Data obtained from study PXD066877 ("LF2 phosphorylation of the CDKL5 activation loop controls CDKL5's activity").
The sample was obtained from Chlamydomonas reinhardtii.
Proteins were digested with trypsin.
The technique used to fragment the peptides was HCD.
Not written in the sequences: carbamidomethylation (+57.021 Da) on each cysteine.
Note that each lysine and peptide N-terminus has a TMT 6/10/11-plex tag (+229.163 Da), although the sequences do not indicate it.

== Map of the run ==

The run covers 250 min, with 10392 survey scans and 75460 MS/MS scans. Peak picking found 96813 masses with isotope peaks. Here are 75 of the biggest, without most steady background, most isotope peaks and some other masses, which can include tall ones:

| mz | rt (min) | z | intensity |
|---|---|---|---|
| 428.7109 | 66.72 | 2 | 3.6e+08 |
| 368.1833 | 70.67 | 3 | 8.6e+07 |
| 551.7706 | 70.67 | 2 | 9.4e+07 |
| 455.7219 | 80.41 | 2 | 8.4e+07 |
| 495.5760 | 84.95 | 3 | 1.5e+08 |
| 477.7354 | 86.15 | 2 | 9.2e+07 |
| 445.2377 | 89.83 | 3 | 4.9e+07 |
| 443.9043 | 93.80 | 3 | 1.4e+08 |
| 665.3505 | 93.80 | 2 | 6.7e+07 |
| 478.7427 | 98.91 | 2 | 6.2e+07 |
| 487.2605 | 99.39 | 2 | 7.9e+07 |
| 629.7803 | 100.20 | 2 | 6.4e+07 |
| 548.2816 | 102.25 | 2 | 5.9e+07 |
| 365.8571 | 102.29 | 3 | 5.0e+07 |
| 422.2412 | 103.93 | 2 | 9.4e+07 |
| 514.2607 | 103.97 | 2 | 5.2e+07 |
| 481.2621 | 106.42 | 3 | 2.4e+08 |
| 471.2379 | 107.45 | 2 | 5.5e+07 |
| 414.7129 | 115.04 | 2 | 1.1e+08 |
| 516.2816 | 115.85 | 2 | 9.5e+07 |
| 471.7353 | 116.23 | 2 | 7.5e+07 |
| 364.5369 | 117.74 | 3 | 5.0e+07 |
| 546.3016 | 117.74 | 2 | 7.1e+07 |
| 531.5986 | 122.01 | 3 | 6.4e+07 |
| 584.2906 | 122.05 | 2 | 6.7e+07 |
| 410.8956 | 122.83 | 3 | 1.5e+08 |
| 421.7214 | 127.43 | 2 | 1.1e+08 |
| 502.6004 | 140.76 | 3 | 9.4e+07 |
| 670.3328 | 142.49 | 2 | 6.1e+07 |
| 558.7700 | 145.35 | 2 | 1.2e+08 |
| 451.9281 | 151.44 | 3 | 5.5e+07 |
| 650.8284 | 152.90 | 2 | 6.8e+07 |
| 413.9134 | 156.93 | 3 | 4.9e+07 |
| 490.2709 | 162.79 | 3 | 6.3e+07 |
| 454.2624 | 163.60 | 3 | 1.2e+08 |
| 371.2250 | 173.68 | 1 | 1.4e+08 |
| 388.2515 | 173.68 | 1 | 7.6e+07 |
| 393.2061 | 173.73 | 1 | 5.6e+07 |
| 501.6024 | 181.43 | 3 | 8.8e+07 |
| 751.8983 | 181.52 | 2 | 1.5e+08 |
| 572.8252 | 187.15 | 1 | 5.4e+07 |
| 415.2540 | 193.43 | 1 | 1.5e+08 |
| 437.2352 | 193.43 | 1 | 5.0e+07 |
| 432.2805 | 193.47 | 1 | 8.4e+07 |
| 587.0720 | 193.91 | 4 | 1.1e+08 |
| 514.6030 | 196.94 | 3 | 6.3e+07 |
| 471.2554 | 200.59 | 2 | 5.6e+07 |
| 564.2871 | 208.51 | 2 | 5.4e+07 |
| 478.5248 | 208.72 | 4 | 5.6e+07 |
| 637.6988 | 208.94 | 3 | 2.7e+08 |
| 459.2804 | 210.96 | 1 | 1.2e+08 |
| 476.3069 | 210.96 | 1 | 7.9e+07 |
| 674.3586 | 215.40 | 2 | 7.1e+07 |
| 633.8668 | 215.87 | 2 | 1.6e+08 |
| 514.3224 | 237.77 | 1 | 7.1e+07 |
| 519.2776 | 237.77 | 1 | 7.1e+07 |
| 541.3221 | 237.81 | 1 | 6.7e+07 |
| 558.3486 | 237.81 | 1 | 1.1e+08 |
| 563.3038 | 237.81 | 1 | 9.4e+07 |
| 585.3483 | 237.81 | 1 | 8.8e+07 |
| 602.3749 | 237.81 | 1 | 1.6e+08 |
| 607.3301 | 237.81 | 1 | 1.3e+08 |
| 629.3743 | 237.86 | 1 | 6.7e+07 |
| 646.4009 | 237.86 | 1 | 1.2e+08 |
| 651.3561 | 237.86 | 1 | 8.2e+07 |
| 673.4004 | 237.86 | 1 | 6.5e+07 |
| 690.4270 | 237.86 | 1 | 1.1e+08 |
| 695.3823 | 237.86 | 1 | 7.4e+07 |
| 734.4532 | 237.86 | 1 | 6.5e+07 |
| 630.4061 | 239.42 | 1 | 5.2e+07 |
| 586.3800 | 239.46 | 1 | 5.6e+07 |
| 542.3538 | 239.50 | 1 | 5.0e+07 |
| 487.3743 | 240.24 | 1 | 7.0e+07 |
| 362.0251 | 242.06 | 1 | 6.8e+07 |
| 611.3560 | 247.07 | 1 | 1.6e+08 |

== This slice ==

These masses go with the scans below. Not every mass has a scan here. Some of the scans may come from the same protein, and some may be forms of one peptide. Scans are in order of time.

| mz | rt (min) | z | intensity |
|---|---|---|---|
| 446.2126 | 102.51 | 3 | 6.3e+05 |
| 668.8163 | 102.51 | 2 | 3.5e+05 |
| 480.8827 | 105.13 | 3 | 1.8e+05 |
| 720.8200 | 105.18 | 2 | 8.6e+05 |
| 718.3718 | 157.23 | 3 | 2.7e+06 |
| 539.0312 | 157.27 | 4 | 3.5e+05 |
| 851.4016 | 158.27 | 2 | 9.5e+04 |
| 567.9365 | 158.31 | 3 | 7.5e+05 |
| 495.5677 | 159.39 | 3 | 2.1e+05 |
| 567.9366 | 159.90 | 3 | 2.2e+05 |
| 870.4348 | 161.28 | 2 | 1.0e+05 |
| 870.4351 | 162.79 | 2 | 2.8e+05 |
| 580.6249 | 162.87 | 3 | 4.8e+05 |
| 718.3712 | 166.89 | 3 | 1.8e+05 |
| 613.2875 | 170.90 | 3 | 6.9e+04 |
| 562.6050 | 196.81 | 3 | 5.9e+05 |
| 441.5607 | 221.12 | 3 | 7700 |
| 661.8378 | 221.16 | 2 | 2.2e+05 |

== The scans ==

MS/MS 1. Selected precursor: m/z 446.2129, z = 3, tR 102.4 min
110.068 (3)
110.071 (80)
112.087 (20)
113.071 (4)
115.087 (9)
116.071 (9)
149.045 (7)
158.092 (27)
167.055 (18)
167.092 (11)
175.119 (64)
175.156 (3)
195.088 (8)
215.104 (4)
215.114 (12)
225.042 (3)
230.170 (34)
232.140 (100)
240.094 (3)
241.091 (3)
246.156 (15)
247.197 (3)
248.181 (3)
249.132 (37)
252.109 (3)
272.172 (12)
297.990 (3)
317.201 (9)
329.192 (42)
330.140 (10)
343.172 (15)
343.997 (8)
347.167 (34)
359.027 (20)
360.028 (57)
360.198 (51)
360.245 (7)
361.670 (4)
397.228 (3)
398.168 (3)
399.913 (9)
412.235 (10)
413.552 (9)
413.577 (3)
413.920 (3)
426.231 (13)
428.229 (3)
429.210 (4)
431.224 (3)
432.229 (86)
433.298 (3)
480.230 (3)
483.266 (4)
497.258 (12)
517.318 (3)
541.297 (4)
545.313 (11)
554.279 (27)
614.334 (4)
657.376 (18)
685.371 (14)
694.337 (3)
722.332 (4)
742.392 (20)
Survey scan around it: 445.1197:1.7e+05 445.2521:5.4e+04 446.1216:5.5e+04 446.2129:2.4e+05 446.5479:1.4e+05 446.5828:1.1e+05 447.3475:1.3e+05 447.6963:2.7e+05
Explained peaks: {"175.119": "y(1) +R", "246.156": "y(2) +A", "360.198": "y(3) +N", "497.258": "y(4) +H", "249.132": "y(4)²⁺", "554.279": "y(5) +G", "317.201": "b(1) +S", "432.229": "b(2) +D", "545.313": "b(3) +I", "158.092": "y(1)-NH3", "343.172": "y(3)-NH3", "480.230": "y(4)-NH3", "694.337": "y(7)-H3PO4", "614.334": "b(4)-H3PO4", "685.371": "b(5)-H3PO4", "742.392": "b(6)-H3PO4", "517.318": "a(3)", "413.552": "parent-H3PO4³⁺", "167.092": "int. GH-CO", "195.088": "int. GH", "252.109": "int. HN", "110.071": "imm(H)", "112.087": "imm(R-NH3)", "230.170": "intact tag"}
Proposed peptide: SDIS(ph)AGHNAR
Match confidence: secure, 99%
Protein: PAS domain-containing protein (CHLRE_10g429750v5, A0A2K3D9S2)

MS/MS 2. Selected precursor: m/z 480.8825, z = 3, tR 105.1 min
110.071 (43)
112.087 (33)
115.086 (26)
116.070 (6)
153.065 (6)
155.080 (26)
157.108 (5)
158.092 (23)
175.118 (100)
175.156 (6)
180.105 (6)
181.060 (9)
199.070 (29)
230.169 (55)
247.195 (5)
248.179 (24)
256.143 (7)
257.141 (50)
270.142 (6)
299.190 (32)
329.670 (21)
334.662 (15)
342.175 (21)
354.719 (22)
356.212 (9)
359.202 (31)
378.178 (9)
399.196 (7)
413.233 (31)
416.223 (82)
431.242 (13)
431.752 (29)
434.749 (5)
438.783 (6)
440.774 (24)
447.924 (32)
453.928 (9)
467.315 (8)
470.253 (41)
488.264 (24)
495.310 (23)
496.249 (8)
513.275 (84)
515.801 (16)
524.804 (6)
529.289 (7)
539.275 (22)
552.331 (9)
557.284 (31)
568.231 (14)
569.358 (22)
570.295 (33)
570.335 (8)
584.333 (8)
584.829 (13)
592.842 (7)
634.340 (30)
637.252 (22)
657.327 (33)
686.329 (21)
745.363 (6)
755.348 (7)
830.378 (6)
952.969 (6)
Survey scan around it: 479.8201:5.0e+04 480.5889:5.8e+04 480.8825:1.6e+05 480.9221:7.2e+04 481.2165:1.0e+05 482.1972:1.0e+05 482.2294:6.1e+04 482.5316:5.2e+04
Explained peaks: {"175.118": "y(1) +R", "359.202": "y(3) +PS", "180.105": "y(3)²⁺", "416.223": "y(4) +G", "513.275": "y(5) +P", "257.141": "y(5)²⁺", "570.295": "y(6) +G", "657.327": "y(7) +S", "568.231": "b(4)", "157.108": "y(1)-H2O", "158.092": "y(1)-NH3", "342.175": "y(3)-NH3", "399.196": "y(4)-NH3", "496.249": "y(5)-NH3", "356.212": "b(2)-H3PO4", "413.233": "b(3)-H3PO4", "470.253": "b(4)-H3PO4", "557.284": "b(5)-H3PO4", "637.252": "b(5)-H2O", "686.329": "b(6)-H3PO4", "830.378": "b(8)-H3PO4", "155.080": "int. GP", "112.087": "imm(R-NH3)", "230.169": "intact tag"}
Proposed peptide: GS(ph)GGSESGPGPSR
Match confidence: probable, 95%
Protein: PAS domain-containing protein (CHLRE_10g429750v5, A0A2K3D9S2)

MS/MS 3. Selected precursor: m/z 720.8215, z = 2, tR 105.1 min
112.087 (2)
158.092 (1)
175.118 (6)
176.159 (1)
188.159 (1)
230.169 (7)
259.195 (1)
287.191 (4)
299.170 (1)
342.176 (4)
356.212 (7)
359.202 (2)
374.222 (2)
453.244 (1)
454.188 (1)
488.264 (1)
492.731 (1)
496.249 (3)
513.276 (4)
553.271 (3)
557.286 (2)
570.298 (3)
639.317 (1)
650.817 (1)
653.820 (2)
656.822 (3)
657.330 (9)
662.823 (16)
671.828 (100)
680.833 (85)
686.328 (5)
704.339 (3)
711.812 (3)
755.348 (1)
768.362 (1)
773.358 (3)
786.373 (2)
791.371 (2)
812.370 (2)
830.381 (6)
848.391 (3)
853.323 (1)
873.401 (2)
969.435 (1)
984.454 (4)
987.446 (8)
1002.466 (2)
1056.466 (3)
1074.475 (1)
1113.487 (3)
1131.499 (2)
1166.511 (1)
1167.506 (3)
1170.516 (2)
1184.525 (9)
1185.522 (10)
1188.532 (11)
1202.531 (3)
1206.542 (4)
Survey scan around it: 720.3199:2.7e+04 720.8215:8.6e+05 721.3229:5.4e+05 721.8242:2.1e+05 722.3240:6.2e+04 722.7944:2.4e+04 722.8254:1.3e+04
The same neutral mass as scan 2, in a different charge state and at about the same time. Shared peaks include that scan's y(1), y(3), y(5), y(6) and y(7).
Explained peaks: {"175.118": "y(1) +R", "359.202": "y(3) +PS", "513.276": "y(5) +PG", "570.298": "y(6) +G", "657.330": "y(7) +S", "786.373": "y(8) +E", "873.401": "y(9) +S", "987.446": "y(11) +GG", "287.191": "b(1) +G", "454.188": "b(2) +S(ph)", "158.092": "y(1)-NH3", "342.176": "y(3)-NH3", "496.249": "y(5)-NH3", "553.271": "y(6)-NH3", "639.317": "y(7)-H2O", "768.362": "y(8)-H2O", "969.435": "y(11)-H2O", "1056.466": "y(12)-H3PO4", "356.212": "b(2)-H3PO4", "557.286": "b(5)-H3PO4", "686.328": "b(6)-H3PO4", "773.358": "b(7)-H3PO4", "853.323": "b(7)-H2O", "830.381": "b(8)-H3PO4", "984.454": "b(10)-H3PO4", "259.195": "a(1)", "671.828": "parent-H3PO4²⁺", "711.812": "parent-H2O²⁺", "112.087": "imm(R-NH3)", "230.169": "intact tag"}
Proposed peptide: GS(ph)GGSESGPGPSR
Match confidence: probable, 85%
Not ruled out: GSGGS(ph)ESGPGPSR - outside chance, 10%
These differ only in where the modification sits.
Protein: PAS domain-containing protein (CHLRE_10g429750v5, A0A2K3D9S2)

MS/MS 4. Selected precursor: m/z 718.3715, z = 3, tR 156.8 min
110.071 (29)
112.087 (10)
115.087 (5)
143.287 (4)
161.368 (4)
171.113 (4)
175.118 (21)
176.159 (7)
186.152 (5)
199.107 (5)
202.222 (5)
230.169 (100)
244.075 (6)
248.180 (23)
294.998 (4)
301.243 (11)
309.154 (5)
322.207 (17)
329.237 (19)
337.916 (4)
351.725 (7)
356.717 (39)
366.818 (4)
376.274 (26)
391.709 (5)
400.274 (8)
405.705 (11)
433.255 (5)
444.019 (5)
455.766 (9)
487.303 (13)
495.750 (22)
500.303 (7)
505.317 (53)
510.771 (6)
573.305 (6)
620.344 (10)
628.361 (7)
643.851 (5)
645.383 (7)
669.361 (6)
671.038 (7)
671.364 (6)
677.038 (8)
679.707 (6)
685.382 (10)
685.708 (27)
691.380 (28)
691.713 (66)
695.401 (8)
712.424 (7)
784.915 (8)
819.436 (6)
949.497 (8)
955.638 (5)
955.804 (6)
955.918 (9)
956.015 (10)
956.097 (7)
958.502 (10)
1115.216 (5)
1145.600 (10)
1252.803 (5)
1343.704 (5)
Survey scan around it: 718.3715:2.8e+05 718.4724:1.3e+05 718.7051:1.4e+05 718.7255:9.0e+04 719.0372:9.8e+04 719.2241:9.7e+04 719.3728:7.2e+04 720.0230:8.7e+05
Explained peaks: {"376.274": "y(1) +K", "505.317": "y(2) +E", "620.344": "y(3) +D", "691.380": "y(4) +A", "819.436": "y(5) +Q", "1145.600": "y(8) +PTQ", "573.305": "y(8)²⁺", "1343.704": "y(10) +PT", "329.237": "b(1) +V", "400.274": "b(2) +A", "487.303": "b(3) +S", "322.207": "b(4)²⁺ +R", "405.705": "b(5)²⁺ +S(ph)", "784.915": "y(12)-H3PO4²⁺", "712.424": "b(5)-H3PO4", "356.717": "b(5)-H3PO4²⁺", "455.766": "b(7)-H3PO4²⁺", "495.750": "b(7)-H2O²⁺", "301.243": "a(1)", "685.708": "parent-H3PO4³⁺", "171.113": "int. PT-CO", "199.107": "int. PT", "112.087": "imm(R-NH3)", "230.169": "intact tag"}
Proposed peptide: VASRS(ph)PTPTQQADEK
Match confidence: secure, 98%
Protein: PAS domain-containing protein (CHLRE_10g429750v5, A0A2K3D9S2)

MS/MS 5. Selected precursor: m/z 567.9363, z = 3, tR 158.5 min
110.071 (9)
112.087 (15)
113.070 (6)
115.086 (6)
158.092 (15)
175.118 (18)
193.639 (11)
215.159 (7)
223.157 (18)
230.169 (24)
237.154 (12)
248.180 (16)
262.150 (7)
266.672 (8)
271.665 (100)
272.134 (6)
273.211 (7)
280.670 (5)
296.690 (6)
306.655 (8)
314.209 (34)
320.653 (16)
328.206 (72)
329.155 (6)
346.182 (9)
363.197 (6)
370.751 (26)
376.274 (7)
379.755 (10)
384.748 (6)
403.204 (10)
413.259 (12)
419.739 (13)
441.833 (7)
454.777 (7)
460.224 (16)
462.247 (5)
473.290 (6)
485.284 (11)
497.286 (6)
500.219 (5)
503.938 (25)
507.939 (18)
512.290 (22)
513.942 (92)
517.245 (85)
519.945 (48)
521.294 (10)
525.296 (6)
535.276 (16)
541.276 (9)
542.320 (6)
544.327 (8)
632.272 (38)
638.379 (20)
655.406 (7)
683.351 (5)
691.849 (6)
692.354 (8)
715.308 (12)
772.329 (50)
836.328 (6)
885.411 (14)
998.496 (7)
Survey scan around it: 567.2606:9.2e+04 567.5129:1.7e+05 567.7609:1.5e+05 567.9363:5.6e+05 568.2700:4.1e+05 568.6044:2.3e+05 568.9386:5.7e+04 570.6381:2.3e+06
Explained peaks: {"175.118": "y(1) +R", "346.182": "y(4) +GGG", "403.204": "y(5) +G", "460.224": "y(6) +G", "517.245": "y(7) +G", "632.272": "y(8) +D", "836.328": "y(10) +GM(ox)", "193.639": "b(1)²⁺ +R", "237.154": "b(2)²⁺ +S", "320.653": "b(3)²⁺ +S(ph)", "462.247": "b(6)²⁺ +LLG", "158.092": "y(1)-NH3", "272.134": "y(3)-NH3", "329.155": "y(4)-NH3", "500.219": "y(7)-NH3", "715.308": "y(9)-CH4SO", "772.329": "y(10)-CH4SO", "885.411": "y(11)-CH4SO", "998.496": "y(12)-CH4SO", "542.320": "b(3)-H3PO4", "271.665": "b(3)-H3PO4²⁺", "655.406": "b(4)-H3PO4", "328.206": "b(4)-H3PO4²⁺", "384.748": "b(5)-H3PO4²⁺", "413.259": "b(6)-H3PO4²⁺", "535.276": "parent-H3PO4³⁺", "112.087": "imm(R-NH3)", "230.169": "intact tag"}
Proposed peptide: RSS(ph)LLGM(ox)DGGGGGGR
Match confidence: probable, 95%
Protein: PAS domain-containing protein (CHLRE_10g429750v5, A0A2K3D9S2)

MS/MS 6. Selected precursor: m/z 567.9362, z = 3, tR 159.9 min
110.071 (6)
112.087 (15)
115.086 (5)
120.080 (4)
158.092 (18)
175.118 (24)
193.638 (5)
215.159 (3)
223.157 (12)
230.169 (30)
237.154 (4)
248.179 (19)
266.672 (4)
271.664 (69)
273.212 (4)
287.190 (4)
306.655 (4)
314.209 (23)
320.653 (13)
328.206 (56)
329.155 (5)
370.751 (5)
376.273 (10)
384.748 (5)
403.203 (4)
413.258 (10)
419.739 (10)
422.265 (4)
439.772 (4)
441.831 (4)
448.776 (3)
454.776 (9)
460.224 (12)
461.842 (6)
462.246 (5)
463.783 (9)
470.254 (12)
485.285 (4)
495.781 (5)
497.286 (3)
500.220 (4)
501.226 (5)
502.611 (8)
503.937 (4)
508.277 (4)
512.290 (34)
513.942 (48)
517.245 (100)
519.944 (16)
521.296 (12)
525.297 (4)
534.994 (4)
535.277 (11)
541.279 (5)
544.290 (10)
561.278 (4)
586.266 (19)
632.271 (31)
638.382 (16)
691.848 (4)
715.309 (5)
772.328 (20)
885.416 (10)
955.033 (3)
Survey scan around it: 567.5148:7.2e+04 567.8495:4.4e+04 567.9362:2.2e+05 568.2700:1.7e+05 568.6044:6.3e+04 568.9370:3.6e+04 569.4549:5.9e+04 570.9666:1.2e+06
Same precursor as scan 5. The peaks in common include that scan's b(2)²⁺, b(3)²⁺, b(6)²⁺, y(1), y(5), y(6), y(7) and y(8).
Explained peaks: {"175.118": "y(1) +R", "403.203": "y(5)", "460.224": "y(6) +G", "517.245": "y(7) +G", "632.271": "y(8) +D", "193.638": "b(1)²⁺ +R", "237.154": "b(2)²⁺ +S", "320.653": "b(3)²⁺ +S(ph)", "462.246": "b(6)²⁺ +LLG", "158.092": "y(1)-NH3", "329.155": "y(4)-NH3", "500.220": "y(7)-NH3", "715.309": "y(9)-CH4SO", "772.328": "y(10)-CH4SO", "885.416": "y(11)-CH4SO", "271.664": "b(3)-H3PO4²⁺", "328.206": "b(4)-H3PO4²⁺", "384.748": "b(5)-H3PO4²⁺", "413.258": "b(6)-H3PO4²⁺", "544.290": "b(8)-H3PO4²⁺", "535.277": "parent-H3PO4³⁺", "112.087": "imm(R-NH3)", "230.169": "intact tag"}
Proposed peptide: RSS(ph)LLGM(ox)DGGGGGGR
Match confidence: probable, 95%
Protein: PAS domain-containing protein (CHLRE_10g429750v5, A0A2K3D9S2)

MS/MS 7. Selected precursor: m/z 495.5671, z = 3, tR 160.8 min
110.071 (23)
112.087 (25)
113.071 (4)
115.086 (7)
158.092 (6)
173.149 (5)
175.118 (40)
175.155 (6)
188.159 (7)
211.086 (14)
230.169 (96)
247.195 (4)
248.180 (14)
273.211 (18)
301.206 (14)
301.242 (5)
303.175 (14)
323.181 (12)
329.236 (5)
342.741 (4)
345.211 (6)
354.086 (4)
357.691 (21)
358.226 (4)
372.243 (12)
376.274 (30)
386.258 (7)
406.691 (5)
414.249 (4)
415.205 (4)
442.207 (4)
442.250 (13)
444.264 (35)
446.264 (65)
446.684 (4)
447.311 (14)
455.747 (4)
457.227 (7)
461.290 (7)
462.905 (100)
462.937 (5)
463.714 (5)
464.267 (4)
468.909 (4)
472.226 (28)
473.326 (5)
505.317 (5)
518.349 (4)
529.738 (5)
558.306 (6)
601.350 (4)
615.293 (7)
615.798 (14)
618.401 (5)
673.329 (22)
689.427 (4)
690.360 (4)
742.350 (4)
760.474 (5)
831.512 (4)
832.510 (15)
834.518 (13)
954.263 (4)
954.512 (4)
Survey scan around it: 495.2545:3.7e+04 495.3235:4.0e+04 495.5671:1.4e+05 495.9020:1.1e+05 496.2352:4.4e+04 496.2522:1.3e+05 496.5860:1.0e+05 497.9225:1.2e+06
Explained peaks: {"175.118": "y(1) +R", "303.175": "y(2) +Q", "323.181": "y(4)²⁺ +WR", "329.236": "b(1) +V", "444.264": "b(2) +D", "558.306": "b(3) +N", "673.329": "b(4) +D", "158.092": "y(1)-NH3", "442.250": "y(3)-NH3", "357.691": "y(5)-H3PO4²⁺", "415.205": "y(6)-H3PO4²⁺", "472.226": "y(7)-H3PO4²⁺", "529.738": "y(8)-H3PO4²⁺", "742.350": "b(5)-H3PO4", "301.242": "a(1)", "462.905": "parent-H3PO4³⁺", "112.087": "imm(R-NH3)", "230.169": "intact tag"}
Proposed peptide: VDNDS(ph)WRQR
Match confidence: secure, 99%
Protein: PAS domain-containing protein (CHLRE_10g429750v5, A0A2K3D9S2)

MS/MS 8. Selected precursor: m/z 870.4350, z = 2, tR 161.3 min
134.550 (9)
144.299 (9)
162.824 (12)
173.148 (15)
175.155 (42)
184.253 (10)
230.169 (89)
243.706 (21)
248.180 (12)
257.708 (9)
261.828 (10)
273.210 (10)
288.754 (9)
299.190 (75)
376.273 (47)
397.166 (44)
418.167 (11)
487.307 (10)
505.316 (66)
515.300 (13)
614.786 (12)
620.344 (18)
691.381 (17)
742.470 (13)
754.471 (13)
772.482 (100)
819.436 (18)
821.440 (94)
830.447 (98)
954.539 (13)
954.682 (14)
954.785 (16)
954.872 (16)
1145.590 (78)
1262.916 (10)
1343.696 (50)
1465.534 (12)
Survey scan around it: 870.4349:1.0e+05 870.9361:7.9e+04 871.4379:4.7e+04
Compared with scan 4, this peptide measures about 413.24 Da lighter. The peaks in common include that scan's y(1), y(2), y(3), y(4), y(5), y(8) and y(10).
Explained peaks: {"376.273": "y(1) +K", "505.316": "y(2) +E", "620.344": "y(3) +D", "691.381": "y(4) +A", "819.436": "y(5) +Q", "1145.590": "y(8) +PTQ", "1343.696": "y(10) +PT", "397.166": "b(1) +S(ph)", "487.307": "y(2)-H2O", "821.440": "parent-H3PO4²⁺", "230.169": "intact tag"}
Proposed peptide: S(ph)PTPTQQADEK
Match confidence: secure, 99%
Protein: PAS domain-containing protein (CHLRE_10g429750v5, A0A2K3D9S2)

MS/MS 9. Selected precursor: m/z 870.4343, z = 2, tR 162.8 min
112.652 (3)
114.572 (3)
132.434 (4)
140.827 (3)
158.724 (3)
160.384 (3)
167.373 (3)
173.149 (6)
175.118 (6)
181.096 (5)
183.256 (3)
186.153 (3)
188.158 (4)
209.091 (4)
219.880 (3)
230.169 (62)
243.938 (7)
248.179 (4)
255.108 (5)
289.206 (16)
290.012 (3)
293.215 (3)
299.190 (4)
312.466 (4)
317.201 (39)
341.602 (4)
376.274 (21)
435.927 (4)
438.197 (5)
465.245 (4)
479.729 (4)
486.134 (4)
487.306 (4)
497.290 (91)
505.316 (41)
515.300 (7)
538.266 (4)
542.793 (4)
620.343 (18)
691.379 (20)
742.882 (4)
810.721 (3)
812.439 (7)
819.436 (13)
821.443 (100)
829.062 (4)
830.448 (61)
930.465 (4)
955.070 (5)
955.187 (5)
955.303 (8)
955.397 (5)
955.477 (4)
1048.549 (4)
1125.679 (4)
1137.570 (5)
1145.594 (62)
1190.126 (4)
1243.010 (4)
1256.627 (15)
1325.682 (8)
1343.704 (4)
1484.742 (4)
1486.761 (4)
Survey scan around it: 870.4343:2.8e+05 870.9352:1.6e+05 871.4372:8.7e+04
Same precursor as scan 8, but 2 min later. A modification may sit on another residue here, which would move the fragments between the two sites. Recurring here: scan 8's y(1), y(2), y(3), y(4), y(5) and y(8).
Explained peaks: {"376.274": "y(1) +K", "505.316": "y(2) +E", "620.343": "y(3) +D", "691.379": "y(4) +A", "819.436": "y(5) +Q", "1048.549": "y(7) +TQ", "1145.594": "y(8) +P", "317.201": "b(1) +S", "487.306": "y(2)-H2O", "930.465": "y(6)-NH3", "465.245": "y(6)-H2O²⁺", "1325.682": "y(10)-H3PO4", "497.290": "b(3)-H3PO4", "1137.570": "b(9)-H3PO4", "289.206": "a(1)", "821.443": "parent-H3PO4²⁺", "230.169": "intact tag"}
Proposed peptide: SPT(ph)PTQQADEK
Match confidence: probable, 85%
Not ruled out: S(ph)PTPTQQADEK - outside chance, 15%
These differ only in where the modification sits.
Protein: PAS domain-containing protein (CHLRE_10g429750v5, A0A2K3D9S2)

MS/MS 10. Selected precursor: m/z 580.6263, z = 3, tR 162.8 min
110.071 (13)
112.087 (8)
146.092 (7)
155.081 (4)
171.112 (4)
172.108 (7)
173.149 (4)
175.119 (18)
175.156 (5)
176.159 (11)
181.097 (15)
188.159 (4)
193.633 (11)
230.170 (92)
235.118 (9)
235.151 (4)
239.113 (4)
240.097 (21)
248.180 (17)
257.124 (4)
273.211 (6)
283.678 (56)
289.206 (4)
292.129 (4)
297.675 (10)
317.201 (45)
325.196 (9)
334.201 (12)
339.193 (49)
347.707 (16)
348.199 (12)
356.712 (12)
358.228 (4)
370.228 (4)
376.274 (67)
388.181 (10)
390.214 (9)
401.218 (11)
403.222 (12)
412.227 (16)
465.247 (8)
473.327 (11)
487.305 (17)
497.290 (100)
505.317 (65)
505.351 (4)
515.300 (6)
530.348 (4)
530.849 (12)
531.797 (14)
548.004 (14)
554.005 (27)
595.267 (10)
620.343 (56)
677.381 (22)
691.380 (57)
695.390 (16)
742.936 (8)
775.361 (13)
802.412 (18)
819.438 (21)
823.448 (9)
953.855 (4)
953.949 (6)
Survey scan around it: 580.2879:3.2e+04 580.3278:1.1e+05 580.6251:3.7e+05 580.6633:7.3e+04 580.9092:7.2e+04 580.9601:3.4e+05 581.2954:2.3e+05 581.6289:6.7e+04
Same neutral mass as scan 8, in a different charge state, but 2 min later. A modification may sit on another residue here, which would move the fragments between the two sites. Shared peaks include that scan's y(1), y(2), y(3), y(4) and y(5).
Explained peaks: {"376.274": "y(1) +K", "505.317": "y(2) +E", "620.343": "y(3) +D", "691.380": "y(4) +A", "819.438": "y(5) +Q", "317.201": "b(1) +S", "595.267": "b(3) +PT(ph)", "487.305": "y(2)-H2O", "802.412": "y(5)-NH3", "401.218": "y(5)-H2O²⁺", "465.247": "y(6)-H2O²⁺", "497.290": "b(3)-H3PO4", "695.390": "b(5)-H3PO4", "775.361": "b(5)-H2O", "823.448": "b(6)-H3PO4", "289.206": "a(1)", "257.124": "int. QQ", "230.170": "intact tag"}
Proposed peptide: SPT(ph)PTQQADEK
Match confidence: probable, 95%
Protein: PAS domain-containing protein (CHLRE_10g429750v5, A0A2K3D9S2)

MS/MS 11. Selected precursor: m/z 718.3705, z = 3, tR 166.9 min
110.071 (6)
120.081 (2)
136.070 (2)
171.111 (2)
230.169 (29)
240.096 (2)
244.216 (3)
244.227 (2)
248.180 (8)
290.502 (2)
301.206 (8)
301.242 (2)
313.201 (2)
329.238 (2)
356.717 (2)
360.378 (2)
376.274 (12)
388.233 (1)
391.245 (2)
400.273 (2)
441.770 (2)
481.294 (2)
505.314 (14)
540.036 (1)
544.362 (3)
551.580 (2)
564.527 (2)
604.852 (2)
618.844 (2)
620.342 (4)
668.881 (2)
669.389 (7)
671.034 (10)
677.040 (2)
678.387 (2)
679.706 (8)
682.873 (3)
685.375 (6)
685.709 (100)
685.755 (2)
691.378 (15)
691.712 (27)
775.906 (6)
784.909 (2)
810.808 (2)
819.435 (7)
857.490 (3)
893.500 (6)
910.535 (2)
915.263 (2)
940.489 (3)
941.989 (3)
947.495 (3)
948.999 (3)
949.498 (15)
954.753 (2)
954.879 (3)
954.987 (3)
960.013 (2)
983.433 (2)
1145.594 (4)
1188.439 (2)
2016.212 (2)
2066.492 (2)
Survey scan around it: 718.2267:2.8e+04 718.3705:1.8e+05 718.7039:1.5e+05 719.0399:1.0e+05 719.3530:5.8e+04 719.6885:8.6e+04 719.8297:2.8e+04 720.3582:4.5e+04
The same precursor as scan 4, but 10 min later. Recurring here: scan 4's b(1), b(2), y(1), y(2), y(3), y(4), y(5) and y(8).
Explained peaks: {"376.274": "y(1) +K", "505.314": "y(2) +E", "620.342": "y(3) +D", "691.378": "y(4) +A", "819.435": "y(5) +Q", "947.495": "y(6) +Q", "1145.594": "y(8) +PT", "329.238": "b(1) +V", "400.273": "b(2) +A", "784.909": "y(12)-H3PO4²⁺", "313.201": "b(4)-H2O²⁺", "356.717": "b(5)-H3PO4²⁺", "618.844": "b(10)-H3PO4²⁺", "682.873": "b(11)-H3PO4²⁺", "775.906": "b(13)-H3PO4²⁺", "301.242": "a(1)", "685.709": "parent-H3PO4³⁺", "230.169": "intact tag"}
Proposed peptide: VASRS(ph)PTPTQQADEK
Match confidence: favoured, 65%
Not ruled out: VAS(ph)RSPTPTQQADEK - outside chance, 30%
These differ only in where the modification sits.
Protein: PAS domain-containing protein (CHLRE_10g429750v5, A0A2K3D9S2)

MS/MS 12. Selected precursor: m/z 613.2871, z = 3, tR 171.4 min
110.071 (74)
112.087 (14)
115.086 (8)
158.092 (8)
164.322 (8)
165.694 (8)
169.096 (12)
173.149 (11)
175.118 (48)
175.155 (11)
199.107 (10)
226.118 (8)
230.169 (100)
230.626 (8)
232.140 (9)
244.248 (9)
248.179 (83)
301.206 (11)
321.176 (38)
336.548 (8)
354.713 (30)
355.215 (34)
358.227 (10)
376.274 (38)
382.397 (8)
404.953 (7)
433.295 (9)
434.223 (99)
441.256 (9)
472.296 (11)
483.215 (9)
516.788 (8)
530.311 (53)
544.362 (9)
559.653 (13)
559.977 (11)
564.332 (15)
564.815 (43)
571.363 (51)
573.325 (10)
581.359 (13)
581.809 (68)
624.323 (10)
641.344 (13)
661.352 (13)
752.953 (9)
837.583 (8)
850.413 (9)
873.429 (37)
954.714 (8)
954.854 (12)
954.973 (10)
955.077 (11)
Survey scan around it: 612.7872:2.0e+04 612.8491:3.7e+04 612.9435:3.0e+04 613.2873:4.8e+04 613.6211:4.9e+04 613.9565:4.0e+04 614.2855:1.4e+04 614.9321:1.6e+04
Explained peaks: {"175.118": "y(1) +R", "232.140": "y(2) +G", "483.215": "y(8)²⁺", "301.206": "b(1) +A", "530.311": "b(4) +TGA", "661.352": "b(5) +M", "873.429": "b(7) +PD", "158.092": "y(1)-NH3", "641.344": "y(6)-H3PO4", "321.176": "y(6)-H3PO4²⁺", "434.223": "y(8)-H3PO4²⁺", "112.087": "imm(R-NH3)", "230.169": "intact tag"}
Proposed peptide: ATGAMPDPEPS(ph)RSGR
Match confidence: uncertain, 55%
Not ruled out: ATGAMPDPEPSRS(ph)GR - outside chance, 35%
These differ only in where the modification sits.
Protein: PAS domain-containing protein (CHLRE_10g429750v5, A0A2K3D9S2)

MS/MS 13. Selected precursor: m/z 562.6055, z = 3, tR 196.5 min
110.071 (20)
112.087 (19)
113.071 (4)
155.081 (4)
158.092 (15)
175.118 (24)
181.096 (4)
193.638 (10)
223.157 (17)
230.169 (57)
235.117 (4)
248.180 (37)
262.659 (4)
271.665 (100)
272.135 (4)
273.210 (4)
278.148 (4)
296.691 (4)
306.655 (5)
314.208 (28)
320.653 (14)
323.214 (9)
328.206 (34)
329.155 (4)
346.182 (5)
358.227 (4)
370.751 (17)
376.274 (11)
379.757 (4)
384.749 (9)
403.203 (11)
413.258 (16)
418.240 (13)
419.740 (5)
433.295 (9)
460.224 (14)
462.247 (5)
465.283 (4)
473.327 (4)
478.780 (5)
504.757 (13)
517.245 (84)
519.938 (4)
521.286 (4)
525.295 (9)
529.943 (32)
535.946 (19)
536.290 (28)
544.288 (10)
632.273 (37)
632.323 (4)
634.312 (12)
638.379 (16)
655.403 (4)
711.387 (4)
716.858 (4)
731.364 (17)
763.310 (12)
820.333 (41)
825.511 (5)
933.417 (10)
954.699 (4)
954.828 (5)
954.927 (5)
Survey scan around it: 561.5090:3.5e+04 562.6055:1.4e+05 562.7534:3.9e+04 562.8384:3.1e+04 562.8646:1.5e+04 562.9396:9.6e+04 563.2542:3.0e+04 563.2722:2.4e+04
Against scan 6, this peptide measures about 15.99 Da lighter. Recurring here: that scan's b(1)²⁺, b(3)²⁺, b(6)²⁺, y(1), y(5), y(6), y(7) and y(8).
Explained peaks: {"175.118": "y(1) +R", "346.182": "y(4) +GGG", "403.203": "y(5) +G", "460.224": "y(6) +G", "517.245": "y(7) +G", "632.273": "y(8) +D", "763.310": "y(9) +M", "820.333": "y(10) +G", "933.417": "y(11) +L", "193.638": "b(1)²⁺ +R", "320.653": "b(3)²⁺ +SS(ph)", "462.247": "b(6)²⁺ +LLG", "158.092": "y(1)-NH3", "272.135": "y(3)-NH3", "329.155": "y(4)-NH3", "271.665": "b(3)-H3PO4²⁺", "655.403": "b(4)-H3PO4", "328.206": "b(4)-H3PO4²⁺", "384.749": "b(5)-H3PO4²⁺", "825.511": "b(6)-H3PO4", "413.258": "b(6)-H3PO4²⁺", "478.780": "b(7)-H3PO4²⁺", "536.290": "b(8)-H3PO4²⁺", "529.943": "parent-H3PO4³⁺", "112.087": "imm(R-NH3)", "230.169": "intact tag"}
Proposed peptide: RSS(ph)LLGMDGGGGGGR
Match confidence: favoured, 80%
Not ruled out: RS(ph)SLLGMDGGGGGGR - outside chance, 20%
These differ only in where the modification sits.
Protein: PAS domain-containing protein (CHLRE_10g429750v5, A0A2K3D9S2)

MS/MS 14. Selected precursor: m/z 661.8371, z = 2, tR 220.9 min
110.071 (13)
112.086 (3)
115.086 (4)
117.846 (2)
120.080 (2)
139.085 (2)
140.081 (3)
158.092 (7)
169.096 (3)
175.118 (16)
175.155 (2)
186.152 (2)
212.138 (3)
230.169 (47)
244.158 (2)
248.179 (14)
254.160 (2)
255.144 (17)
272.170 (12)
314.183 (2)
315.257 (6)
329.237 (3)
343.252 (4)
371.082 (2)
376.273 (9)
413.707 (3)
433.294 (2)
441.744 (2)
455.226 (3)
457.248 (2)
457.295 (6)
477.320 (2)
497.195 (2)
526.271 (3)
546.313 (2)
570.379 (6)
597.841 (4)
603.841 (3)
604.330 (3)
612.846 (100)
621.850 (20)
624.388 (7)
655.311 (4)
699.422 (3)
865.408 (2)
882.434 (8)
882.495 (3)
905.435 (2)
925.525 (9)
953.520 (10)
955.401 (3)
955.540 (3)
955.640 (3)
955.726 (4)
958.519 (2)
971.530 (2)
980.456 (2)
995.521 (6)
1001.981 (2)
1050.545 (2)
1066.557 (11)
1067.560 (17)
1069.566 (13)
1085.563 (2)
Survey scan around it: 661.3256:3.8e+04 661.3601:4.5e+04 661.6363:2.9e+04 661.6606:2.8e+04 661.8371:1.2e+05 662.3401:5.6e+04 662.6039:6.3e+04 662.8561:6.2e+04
Explained peaks: {"175.118": "y(1) +R", "272.170": "y(2) +P", "457.248": "y(5) +GGA", "343.252": "b(1) +I", "457.295": "b(2) +N", "570.379": "b(3) +L", "699.422": "b(4) +E", "980.456": "b(7) +S(ph)GG", "158.092": "y(1)-NH3", "254.160": "y(2)-H2O", "255.144": "y(2)-NH3", "526.271": "y(6)-H3PO4", "655.311": "y(7)-H3PO4", "882.434": "y(9)-H3PO4", "905.435": "b(6)-H2O", "953.520": "b(8)-H3PO4", "315.257": "a(1)", "612.846": "parent-H3PO4²⁺", "169.096": "int. AP", "112.086": "imm(R-NH3)", "230.169": "intact tag"}
Proposed peptide: INLES(ph)GGAPR
Match confidence: secure, 99%
Protein: PAS domain-containing protein (CHLRE_10g429750v5, A0A2K3D9S2)

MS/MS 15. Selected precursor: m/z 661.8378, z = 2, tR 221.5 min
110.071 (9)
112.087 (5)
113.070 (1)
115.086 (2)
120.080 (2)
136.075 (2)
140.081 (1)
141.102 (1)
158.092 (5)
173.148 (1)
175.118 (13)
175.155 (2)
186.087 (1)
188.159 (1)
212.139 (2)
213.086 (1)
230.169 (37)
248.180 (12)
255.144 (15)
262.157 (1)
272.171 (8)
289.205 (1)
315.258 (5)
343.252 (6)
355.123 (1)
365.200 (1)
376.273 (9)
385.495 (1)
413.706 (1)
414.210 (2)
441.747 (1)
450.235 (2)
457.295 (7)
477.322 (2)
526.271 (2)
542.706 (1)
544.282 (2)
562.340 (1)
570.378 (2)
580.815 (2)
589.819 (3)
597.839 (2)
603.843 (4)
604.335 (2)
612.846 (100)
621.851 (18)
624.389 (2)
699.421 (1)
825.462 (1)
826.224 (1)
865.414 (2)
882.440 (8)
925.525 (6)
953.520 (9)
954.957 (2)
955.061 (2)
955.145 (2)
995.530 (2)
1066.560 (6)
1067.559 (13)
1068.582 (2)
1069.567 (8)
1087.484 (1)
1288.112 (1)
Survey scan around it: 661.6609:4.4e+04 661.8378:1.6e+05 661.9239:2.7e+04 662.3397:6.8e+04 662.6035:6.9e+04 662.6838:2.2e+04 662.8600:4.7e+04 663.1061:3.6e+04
The same precursor as scan 14. The peaks in common include that scan's b(1), b(2), b(3), b(4), y(1) and y(2).
Explained peaks: {"175.118": "y(1) +R", "272.171": "y(2) +P", "343.252": "b(1) +I", "457.295": "b(2) +N", "570.378": "b(3) +L", "699.421": "b(4) +E", "158.092": "y(1)-NH3", "255.144": "y(2)-NH3", "526.271": "y(6)-H3PO4", "882.440": "y(9)-H3PO4", "825.462": "b(6)-H3PO4", "953.520": "b(8)-H3PO4", "315.258": "a(1)", "612.846": "parent-H3PO4²⁺", "186.087": "int. GGA", "112.087": "imm(R-NH3)", "230.169": "intact tag"}
Proposed peptide: INLES(ph)GGAPR
Match confidence: secure, 99%
Protein: PAS domain-containing protein (CHLRE_10g429750v5, A0A2K3D9S2)

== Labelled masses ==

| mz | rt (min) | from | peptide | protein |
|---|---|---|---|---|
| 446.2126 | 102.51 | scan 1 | SDIS(ph)AGHNAR | PAS domain-containing protein (A0A2K3D9S2) |
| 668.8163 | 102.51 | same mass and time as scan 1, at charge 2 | SDIS(ph)AGHNAR | PAS domain-containing protein (A0A2K3D9S2) |
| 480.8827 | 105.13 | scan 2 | GS(ph)GGSESGPGPSR | PAS domain-containing protein (A0A2K3D9S2) |
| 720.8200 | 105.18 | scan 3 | GS(ph)GGSESGPGPSR (site uncertain) | PAS domain-containing protein (A0A2K3D9S2) |
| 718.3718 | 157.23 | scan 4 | VASRS(ph)PTPTQQADEK | PAS domain-containing protein (A0A2K3D9S2) |
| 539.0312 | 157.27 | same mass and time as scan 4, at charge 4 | VASRS(ph)PTPTQQADEK | PAS domain-containing protein (A0A2K3D9S2) |
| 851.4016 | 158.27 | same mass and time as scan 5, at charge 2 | RSS(ph)LLGM(ox)DGGGGGGR | PAS domain-containing protein (A0A2K3D9S2) |
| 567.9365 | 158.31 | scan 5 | RSS(ph)LLGM(ox)DGGGGGGR | PAS domain-containing protein (A0A2K3D9S2) |
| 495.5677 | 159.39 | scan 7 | VDNDS(ph)WRQR | PAS domain-containing protein (A0A2K3D9S2) |
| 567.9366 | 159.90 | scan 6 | RSS(ph)LLGM(ox)DGGGGGGR | PAS domain-containing protein (A0A2K3D9S2) |
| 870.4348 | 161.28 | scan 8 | S(ph)PTPTQQADEK | PAS domain-containing protein (A0A2K3D9S2) |
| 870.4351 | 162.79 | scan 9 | SPT(ph)PTQQADEK (site uncertain) | PAS domain-containing protein (A0A2K3D9S2) |
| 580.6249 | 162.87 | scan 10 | SPT(ph)PTQQADEK | PAS domain-containing protein (A0A2K3D9S2) |
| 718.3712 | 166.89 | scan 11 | VASRS(ph)PTPTQQADEK (site uncertain) | PAS domain-containing protein (A0A2K3D9S2) |
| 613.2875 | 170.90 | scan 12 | ATGAMPDPEPS(ph)RSGR (site uncertain) | PAS domain-containing protein (A0A2K3D9S2) |
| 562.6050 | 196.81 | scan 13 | RSS(ph)LLGMDGGGGGGR (site uncertain) | PAS domain-containing protein (A0A2K3D9S2) |
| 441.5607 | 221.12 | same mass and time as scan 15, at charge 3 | INLES(ph)GGAPR | PAS domain-containing protein (A0A2K3D9S2) |
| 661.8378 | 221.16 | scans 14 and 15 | INLES(ph)GGAPR | PAS domain-containing protein (A0A2K3D9S2) |

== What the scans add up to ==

- Scans 1, 2, 3, 4, 5, 6, 7, 8, 9, 10, 11, 12, 13, 14 and 15: 8 peptides of PAS domain-containing protein (CHLRE_10g429750v5, A0A2K3D9S2). These scans cover residues 12-24, 1339-1347, 1484-1498, 1740-1749, 1780-1794, 2069-2083 and 2494-2503 of its 2865 residues.